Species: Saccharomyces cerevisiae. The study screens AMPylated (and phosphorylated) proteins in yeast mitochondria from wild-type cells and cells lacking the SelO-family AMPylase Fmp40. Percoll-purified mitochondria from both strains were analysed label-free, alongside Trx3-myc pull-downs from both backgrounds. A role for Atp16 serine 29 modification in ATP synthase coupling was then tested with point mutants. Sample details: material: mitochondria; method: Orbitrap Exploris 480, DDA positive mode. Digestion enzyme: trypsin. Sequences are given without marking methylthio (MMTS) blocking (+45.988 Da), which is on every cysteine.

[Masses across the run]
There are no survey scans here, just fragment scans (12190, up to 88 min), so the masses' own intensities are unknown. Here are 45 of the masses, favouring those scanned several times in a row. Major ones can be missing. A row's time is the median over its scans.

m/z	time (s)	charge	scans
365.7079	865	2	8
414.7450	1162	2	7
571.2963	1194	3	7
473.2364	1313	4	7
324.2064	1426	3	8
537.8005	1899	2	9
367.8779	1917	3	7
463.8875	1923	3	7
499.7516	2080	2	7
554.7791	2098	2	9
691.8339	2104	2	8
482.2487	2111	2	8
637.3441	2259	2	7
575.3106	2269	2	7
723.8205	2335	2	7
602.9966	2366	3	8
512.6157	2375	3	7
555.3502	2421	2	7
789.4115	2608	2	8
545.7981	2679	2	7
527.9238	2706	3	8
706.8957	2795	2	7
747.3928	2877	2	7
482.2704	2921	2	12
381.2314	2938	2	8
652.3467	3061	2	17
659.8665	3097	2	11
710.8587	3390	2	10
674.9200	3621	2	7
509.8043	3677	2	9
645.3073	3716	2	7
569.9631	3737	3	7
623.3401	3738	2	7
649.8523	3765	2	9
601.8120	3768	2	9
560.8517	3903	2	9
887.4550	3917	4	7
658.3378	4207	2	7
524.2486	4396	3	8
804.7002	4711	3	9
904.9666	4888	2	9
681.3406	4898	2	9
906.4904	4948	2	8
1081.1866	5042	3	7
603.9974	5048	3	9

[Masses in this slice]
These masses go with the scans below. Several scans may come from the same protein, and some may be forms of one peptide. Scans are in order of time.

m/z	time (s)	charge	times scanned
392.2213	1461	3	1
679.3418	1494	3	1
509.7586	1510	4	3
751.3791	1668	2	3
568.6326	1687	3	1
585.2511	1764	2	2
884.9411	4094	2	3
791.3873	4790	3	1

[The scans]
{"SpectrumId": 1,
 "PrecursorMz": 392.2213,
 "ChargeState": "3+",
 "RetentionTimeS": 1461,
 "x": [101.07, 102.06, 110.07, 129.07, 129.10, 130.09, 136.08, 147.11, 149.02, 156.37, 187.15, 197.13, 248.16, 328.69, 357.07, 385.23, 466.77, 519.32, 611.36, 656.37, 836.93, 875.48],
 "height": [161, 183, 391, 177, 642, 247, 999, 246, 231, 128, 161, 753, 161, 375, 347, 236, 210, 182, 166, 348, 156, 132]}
ID: EIYLHGTITK
ID confidence: 99%
Not ruled out: none
From: Guanine nucleotide-binding protein subunit beta 2 (GPB2, P39717)
Matched peaks: imm Y (136.08); y1-H2O (129.10); imm H (110.07); y6(2+) (328.69); y6 (656.37); y1-NH3 (130.09); y1 (147.11); y7(2+) (385.23); y8(2+) (466.77); a1 (102.06); y5 (519.32); y2 (248.16)

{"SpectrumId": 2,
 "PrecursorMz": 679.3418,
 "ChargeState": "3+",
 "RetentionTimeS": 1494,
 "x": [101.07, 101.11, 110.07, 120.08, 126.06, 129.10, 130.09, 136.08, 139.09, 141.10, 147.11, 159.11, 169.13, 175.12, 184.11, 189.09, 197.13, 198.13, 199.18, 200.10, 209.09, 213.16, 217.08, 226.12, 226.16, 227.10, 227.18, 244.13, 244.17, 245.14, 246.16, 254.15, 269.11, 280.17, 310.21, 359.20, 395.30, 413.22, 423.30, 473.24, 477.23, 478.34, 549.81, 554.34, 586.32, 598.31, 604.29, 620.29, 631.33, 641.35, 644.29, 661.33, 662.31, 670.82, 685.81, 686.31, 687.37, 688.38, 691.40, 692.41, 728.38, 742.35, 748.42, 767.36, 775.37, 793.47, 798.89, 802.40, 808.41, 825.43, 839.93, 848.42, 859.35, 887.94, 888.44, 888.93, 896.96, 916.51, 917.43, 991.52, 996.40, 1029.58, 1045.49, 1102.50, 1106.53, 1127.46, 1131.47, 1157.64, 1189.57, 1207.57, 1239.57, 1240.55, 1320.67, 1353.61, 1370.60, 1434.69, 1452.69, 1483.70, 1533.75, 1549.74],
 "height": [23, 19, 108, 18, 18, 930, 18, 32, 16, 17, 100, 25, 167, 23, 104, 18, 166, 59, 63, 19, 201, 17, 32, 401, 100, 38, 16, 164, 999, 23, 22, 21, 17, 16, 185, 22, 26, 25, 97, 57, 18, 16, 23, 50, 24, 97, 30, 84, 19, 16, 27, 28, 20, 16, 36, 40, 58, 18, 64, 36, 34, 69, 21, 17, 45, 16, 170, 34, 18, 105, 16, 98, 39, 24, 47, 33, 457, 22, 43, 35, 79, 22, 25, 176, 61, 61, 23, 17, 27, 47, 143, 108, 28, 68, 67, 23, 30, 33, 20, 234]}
ID: DKPVIIMHGQDDTINDPK
ID confidence: 99%
Not ruled out: none
From: Monoglyceride lipase (YJU3, P28321)
Matched peaks: y2 (244.17); y1-H2O (129.10); y16(2+) (896.96); b2-H2O (226.12); internal-PVI (310.21); y10 (1102.50); y14(2+) (798.89); internal-PV-CO (169.13); internal-PV (197.13); b2 (244.13); y11 (1239.57); imm H (110.07); y1 (147.11); y2-H2O (226.16); y15(2+) (848.42); y16(3+) (598.31); internal-PVII (423.30); y11(2+) (620.29); y13(2+) (742.35); y12 (1370.60); internal-PVIIMH (691.40); internal-II-CO (199.18); y6 (687.37); y4 (473.24); internal-PVIIM (554.34); y16-NH3(2+) (888.44); y8 (917.43); y12(2+) iso1 (686.31); b2-NH3 (227.10); y12(2+) (685.81); b9 (991.52); y7 (802.40); y13 (1483.70); internal-DT (217.08); y9 (1045.49); b16-H2O(2+) (887.94); y5 (586.32); imm Q (101.07); y3 (359.20); b8-H2O (916.51); imm K (101.11); internal-DT-CO (189.09); y1-NH3 (130.09); internal-VI (213.16); internal-MH (269.11); y15-NH3(2+) (839.93); internal-II (227.18)

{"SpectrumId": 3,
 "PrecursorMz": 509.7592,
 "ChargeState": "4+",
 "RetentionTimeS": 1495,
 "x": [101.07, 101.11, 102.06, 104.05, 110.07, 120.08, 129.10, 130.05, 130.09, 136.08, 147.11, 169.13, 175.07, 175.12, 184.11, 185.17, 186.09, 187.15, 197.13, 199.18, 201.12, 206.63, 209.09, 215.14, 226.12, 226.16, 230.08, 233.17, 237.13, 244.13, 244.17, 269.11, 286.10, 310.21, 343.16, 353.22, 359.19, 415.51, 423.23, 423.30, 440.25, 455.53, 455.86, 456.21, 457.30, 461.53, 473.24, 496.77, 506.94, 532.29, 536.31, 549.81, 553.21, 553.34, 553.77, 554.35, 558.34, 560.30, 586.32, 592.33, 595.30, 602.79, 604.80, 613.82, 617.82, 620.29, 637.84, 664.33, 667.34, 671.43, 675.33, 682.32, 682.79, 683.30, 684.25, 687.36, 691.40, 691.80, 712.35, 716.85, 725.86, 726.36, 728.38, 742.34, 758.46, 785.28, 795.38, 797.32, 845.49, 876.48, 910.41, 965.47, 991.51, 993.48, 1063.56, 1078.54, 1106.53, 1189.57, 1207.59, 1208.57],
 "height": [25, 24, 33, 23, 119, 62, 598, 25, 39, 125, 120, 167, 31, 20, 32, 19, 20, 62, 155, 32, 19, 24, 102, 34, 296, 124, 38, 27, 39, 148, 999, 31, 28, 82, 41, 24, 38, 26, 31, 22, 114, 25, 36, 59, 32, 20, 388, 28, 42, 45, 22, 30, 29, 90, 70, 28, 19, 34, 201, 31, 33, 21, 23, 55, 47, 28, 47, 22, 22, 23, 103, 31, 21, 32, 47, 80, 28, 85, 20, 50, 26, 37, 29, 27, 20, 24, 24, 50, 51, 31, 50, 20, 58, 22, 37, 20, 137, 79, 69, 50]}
Same neutral mass as scan 2, in a different charge state and at about the same time. Shared peaks include that scan's y1, y2, y3, y4, y5, y6, y11(2+) and y13(2+).
ID: DKPVIIMHGQDDTINDPK
ID confidence: 99%
Not ruled out: none
From: Monoglyceride lipase (YJU3, P28321)
Matched peaks: y2 (244.17); y1-H2O (129.10); y4 (473.24); b2-H2O (226.12); y5 (586.32); internal-PV-CO (169.13); internal-PV (197.13); b2 (244.13); y2-H2O (226.16); y1 (147.11); imm H (110.07); b4 (440.25); b12(2+) (675.33); b5 (553.34); internal-PVI (310.21); y6 (687.36); internal-TI-CO (187.15); y4-NH3 (456.21); b13-H2O(2+) (716.85); b11(2+) (617.82); internal-IND (343.16); y1-NH3 (130.09); y4(2+) (237.13); internal-ND (230.08); y3 (359.19); b13(2+) iso1 (726.36); internal-TI (215.14); b10(2+) (560.30); b4-NH3 (423.23); internal-MH (269.11); y11(2+) (620.29); internal-PVIIMH (691.40); y13(2+) (742.34); b13(2+) (725.86); imm Q (101.07); imm K (101.11); imm M (104.05); b5-NH3 (536.31); internal-PVII (423.30); internal-GQ (186.09)

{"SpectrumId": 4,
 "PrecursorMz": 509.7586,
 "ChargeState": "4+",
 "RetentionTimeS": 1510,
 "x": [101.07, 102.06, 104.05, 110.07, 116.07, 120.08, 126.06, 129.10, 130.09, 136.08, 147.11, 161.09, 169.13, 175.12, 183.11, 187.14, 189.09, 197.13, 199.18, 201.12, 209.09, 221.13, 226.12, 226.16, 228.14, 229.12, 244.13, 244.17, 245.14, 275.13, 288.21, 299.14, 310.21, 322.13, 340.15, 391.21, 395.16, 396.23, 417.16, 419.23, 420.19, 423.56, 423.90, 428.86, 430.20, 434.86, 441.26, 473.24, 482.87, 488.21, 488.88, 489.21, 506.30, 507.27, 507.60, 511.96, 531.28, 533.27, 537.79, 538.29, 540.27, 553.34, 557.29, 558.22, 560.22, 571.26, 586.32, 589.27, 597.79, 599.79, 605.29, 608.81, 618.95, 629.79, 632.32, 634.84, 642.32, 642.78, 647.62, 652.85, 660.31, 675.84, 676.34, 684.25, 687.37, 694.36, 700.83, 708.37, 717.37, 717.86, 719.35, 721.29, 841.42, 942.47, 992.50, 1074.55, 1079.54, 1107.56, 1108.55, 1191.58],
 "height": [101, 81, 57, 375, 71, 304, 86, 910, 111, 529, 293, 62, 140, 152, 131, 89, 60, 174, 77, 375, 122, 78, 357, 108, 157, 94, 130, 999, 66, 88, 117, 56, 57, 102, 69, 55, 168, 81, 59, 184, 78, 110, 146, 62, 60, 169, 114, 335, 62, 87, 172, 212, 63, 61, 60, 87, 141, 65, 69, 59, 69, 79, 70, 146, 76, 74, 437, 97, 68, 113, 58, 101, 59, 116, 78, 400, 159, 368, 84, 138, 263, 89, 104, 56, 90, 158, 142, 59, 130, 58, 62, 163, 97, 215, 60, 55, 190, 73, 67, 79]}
The same neutral mass as scan 2, in a different charge state and at about the same time. Shared peaks include scan 2's b2, y1, y2, y4, y5 and y6.
ID: DKPVIIMHGQDDTINDPK
ID confidence: 90%
Not ruled out: none
From: Monoglyceride lipase (YJU3, P28321)
Matched peaks: y2 (244.17); y1-H2O (129.10); y5 (586.32); imm H (110.07); b2-H2O (226.12); y4 (473.24); y1 (147.11); b2 (244.13); y1-NH3 (130.09); y2-H2O (226.16); b11-H2O(2+) (608.81); imm Q (101.07); y6 (687.37); b5 (553.34); internal-PVI (310.21); imm M (104.05)

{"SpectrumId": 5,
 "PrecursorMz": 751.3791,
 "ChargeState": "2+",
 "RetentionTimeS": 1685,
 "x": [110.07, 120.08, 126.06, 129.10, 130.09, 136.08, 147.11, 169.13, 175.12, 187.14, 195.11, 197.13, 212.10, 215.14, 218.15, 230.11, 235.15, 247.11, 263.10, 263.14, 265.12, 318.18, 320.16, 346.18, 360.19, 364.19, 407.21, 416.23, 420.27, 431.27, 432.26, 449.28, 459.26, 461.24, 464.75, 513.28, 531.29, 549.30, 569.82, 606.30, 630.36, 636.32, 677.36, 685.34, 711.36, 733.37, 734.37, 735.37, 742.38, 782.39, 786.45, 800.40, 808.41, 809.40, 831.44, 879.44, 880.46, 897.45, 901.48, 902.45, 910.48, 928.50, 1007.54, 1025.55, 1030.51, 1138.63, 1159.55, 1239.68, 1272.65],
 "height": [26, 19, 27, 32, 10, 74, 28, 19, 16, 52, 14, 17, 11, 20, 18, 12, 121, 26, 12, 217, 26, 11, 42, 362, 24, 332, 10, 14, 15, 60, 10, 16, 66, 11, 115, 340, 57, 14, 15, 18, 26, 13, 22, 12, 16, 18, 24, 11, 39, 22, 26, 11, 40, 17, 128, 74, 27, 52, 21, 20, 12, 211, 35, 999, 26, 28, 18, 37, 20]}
ID: QTLEEDGVVPSTAR
ID confidence: 90%
Not ruled out: none
From: 3-hydroxy-3-methylglutaryl-coenzyme A reductase 1 (HMG1, P12683)
Matched peaks: y5-H2O (513.28); y5 (531.29); p-H2O(2+) (742.38); y8 (786.45); y10 (1030.51); y6 (630.36); y9 (901.48); y12 (1272.65); y11 (1159.55); y1 (175.12); y4-H2O (416.23); b2 (230.11); b2-H2O (212.10)

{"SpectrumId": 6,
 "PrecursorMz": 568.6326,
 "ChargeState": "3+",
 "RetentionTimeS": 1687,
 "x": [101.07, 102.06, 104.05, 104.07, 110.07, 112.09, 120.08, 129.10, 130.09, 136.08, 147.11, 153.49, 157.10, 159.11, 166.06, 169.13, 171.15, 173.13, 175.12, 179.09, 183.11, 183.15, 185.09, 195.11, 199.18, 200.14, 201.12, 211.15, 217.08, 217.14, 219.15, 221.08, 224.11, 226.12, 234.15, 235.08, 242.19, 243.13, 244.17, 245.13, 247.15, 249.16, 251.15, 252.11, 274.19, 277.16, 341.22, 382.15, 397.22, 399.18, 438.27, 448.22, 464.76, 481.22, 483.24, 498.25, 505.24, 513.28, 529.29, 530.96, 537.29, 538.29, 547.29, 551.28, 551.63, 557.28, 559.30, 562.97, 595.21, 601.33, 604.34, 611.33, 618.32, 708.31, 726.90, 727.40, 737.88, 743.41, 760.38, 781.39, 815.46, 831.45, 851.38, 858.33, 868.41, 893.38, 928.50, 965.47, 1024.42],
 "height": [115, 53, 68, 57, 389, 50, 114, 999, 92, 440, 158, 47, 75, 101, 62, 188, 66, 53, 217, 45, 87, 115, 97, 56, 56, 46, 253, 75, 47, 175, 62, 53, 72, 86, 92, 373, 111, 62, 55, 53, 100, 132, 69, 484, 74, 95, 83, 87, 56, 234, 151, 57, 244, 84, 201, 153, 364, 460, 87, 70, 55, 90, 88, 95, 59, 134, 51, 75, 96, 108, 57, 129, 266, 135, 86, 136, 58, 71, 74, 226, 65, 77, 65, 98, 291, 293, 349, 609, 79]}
ID: NHFVLKPSYISQDR
ID confidence: 99%
Not ruled out: none
From: Guanine nucleotide-binding protein subunit beta 2 (GPB2, P39717)
Matched peaks: y8 (965.47); b2 (252.11); imm Y (136.08); imm H (110.07); b2-NH3 (235.08); y4 (505.24); y7 (868.41); y5 (618.32); b3 (399.18); y6 (781.39); y1 (175.12); y8(2+) (483.24); b4 (498.25); y12(2+) iso1 (727.40); b5 (611.33); imm Q (101.07); imm F (120.08); y9(2+) (547.29); b3-NH3 (382.15); y12(2+) (726.90); b4-NH3 (481.22); a2 (224.11); imm R-NH3 (112.09)

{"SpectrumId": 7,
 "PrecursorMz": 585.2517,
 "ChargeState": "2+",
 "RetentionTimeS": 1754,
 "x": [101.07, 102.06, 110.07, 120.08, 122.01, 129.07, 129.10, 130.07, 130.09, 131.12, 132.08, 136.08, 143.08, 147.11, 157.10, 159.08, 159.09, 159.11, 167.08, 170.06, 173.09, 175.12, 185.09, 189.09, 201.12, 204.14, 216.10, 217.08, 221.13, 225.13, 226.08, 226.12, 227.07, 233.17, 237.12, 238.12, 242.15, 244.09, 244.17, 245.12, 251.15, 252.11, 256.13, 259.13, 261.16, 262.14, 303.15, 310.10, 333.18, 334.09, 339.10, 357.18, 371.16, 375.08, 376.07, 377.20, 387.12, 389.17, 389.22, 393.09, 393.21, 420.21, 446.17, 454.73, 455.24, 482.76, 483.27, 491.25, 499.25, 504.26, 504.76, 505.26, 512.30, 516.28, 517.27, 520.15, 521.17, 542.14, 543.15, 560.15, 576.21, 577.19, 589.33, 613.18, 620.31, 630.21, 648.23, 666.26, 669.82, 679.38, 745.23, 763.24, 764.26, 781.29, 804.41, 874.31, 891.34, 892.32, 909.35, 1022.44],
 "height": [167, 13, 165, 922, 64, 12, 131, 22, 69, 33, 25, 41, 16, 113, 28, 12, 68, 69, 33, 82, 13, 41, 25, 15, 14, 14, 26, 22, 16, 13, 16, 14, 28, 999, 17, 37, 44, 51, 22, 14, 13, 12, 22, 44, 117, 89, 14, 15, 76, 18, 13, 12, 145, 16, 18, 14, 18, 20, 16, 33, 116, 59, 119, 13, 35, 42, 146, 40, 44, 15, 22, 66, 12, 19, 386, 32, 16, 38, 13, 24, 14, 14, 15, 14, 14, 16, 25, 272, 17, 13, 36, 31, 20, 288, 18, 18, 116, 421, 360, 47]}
ID: FIQDCPSADK
ID confidence: 99%
Not ruled out: none
From: Monoglyceride lipase (YJU3, P28321)
Matched peaks: a2 (233.17); imm F (120.08); y8-NH3 (892.32); y5 (517.27); y8 (909.35); y7 (781.29); y6 (666.26); imm Q (101.07); internal-PSAD (371.16); y1-H2O (129.10); y8-H2O(2+) (446.17); b2 (261.16); b8-NH3 (891.34); y1 (147.11); y2 (262.14); y3 (333.18); y1-NH3 (130.09); y4 (420.21); internal-QD (244.09); y9 (1022.44); internal-IQ (242.15); y5-H2O (499.25); y5(2+) (259.13); internal-PSA-H2O (238.12); internal-QDC (393.09); internal-PS-H2O (167.08); internal-PS-CO (157.10); internal-PS (185.09); internal-PSA (256.13); y7-NH3 (764.26); internal-CPS (334.09); b3 (389.22); internal-SA (159.08); internal-IQD (357.18)

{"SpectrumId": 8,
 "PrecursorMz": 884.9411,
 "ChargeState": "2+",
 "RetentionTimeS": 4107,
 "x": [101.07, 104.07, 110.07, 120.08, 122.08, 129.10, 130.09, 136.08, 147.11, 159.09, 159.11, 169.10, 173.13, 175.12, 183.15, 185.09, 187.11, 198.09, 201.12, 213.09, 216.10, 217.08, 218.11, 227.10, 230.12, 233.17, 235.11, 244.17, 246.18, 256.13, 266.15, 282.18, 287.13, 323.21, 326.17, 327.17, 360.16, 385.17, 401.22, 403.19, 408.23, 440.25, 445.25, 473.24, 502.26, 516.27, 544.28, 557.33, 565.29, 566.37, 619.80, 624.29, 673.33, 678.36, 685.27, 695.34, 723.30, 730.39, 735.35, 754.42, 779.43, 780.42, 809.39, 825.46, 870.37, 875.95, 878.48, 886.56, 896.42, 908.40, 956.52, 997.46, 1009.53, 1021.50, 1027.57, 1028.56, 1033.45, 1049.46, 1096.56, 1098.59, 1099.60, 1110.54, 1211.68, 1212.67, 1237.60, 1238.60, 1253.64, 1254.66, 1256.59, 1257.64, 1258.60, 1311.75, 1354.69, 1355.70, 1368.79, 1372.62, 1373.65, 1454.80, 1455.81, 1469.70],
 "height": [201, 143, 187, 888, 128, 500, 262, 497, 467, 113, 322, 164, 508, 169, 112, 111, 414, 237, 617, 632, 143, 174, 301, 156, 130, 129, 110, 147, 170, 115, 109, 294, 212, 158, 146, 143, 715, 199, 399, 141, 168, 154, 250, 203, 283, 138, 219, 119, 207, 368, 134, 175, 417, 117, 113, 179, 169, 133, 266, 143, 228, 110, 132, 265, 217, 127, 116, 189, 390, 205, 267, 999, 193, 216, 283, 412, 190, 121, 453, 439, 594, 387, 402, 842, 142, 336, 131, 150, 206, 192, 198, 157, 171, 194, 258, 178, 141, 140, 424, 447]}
ID: VSLPDFITSNASENFK
ID confidence: 99%
Not ruled out: none
From: 3-hydroxy-3-methylglutaryl-coenzyme A reductase 1 (HMG1, P12683)
Matched peaks: y9 (997.46); imm F (120.08); internal-PDF (360.16); y1-H2O (129.10); y1 (147.11); y13 (1469.70); b2 (187.11); y8 (896.42); y10 (1110.54); a2 (159.11); b3-H2O (282.18); y13(2+) (735.35); y1-NH3 (130.09); internal-LPDF (473.24); y6 (695.34); y3 (408.23); b2-H2O (169.10); internal-LPD (326.17); b7-H2O (754.42); y7 (809.39)
Apparently also in the isolation window: TVISGVLAANLNLTPER, charge 2, m/z 884.50; its peaks: y1 (175.12); b2 (201.12); y3 (401.22); y4 (502.26); b6 (557.33); y8 (956.52); y10 (1098.59); y11 (1211.68); y14 (1454.80)

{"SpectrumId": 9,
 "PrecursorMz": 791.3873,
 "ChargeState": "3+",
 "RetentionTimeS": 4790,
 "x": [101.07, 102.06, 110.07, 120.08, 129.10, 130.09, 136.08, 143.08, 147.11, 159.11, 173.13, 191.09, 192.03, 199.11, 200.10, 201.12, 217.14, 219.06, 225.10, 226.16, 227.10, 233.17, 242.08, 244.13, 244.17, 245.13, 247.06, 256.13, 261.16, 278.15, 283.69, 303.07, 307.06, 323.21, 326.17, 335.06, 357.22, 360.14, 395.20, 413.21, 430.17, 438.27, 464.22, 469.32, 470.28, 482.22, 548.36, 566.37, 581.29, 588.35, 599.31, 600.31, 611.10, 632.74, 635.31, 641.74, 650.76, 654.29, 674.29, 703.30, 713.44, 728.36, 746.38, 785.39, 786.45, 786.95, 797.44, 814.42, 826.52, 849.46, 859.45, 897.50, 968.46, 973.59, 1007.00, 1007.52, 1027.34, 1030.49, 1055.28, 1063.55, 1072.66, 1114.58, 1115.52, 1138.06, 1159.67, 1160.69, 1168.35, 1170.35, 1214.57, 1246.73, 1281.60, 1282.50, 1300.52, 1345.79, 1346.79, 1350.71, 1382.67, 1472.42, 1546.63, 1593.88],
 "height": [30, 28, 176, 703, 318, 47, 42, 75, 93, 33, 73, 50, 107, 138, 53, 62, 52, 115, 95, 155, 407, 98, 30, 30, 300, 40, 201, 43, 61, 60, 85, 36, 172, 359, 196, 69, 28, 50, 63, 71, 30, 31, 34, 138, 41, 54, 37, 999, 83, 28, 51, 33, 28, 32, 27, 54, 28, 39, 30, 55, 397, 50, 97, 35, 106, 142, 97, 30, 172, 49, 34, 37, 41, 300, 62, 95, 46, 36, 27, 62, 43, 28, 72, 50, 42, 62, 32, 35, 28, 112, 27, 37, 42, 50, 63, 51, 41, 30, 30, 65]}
ID: HSIFSLETDKVFNTVFNDMK
ID confidence: 90%
Not ruled out: none
From: Monoglyceride lipase (YJU3, P28321)
Matched peaks: imm F (120.08); y1-H2O (129.10); imm H (110.07); b2 (225.10); y1 (147.11); y9 (1115.52); y2 (278.15); y1-NH3 (130.09); y8 (968.46); y5 (654.29); b9 (1030.49); p-H2O(3+) (785.39); b7 (814.42); imm E (102.06)

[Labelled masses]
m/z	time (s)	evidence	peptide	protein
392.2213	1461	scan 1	EIYLHGTITK	GPB2
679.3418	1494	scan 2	DKPVIIMHGQDDTINDPK	YJU3
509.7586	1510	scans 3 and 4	DKPVIIMHGQDDTINDPK	YJU3
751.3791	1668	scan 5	QTLEEDGVVPSTAR	HMG1
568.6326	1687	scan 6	NHFVLKPSYISQDR	GPB2
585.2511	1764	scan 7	FIQDCPSADK	YJU3
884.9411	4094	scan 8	VSLPDFITSNASENFK	HMG1
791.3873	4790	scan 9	HSIFSLETDKVFNTVFNDMK	YJU3

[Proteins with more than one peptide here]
- Scans 1 and 6: 2 peptides of Guanine nucleotide-binding protein subunit beta 2 (GPB2, P39717). These scans cover residues 591-604 and 861-870 of its 880 residues.
- Scans 2, 3, 4, 7 and 9: 3 peptides of Monoglyceride lipase (YJU3, P28321). These scans cover residues 240-257, 262-271 and 281-300 of its 313 residues.
- Scans 5 and 8: 2 peptides of 3-hydroxy-3-methylglutaryl-coenzyme A reductase 1 (HMG1, P12683). These scans cover residues 372-385 and 443-458 of its 1054 residues.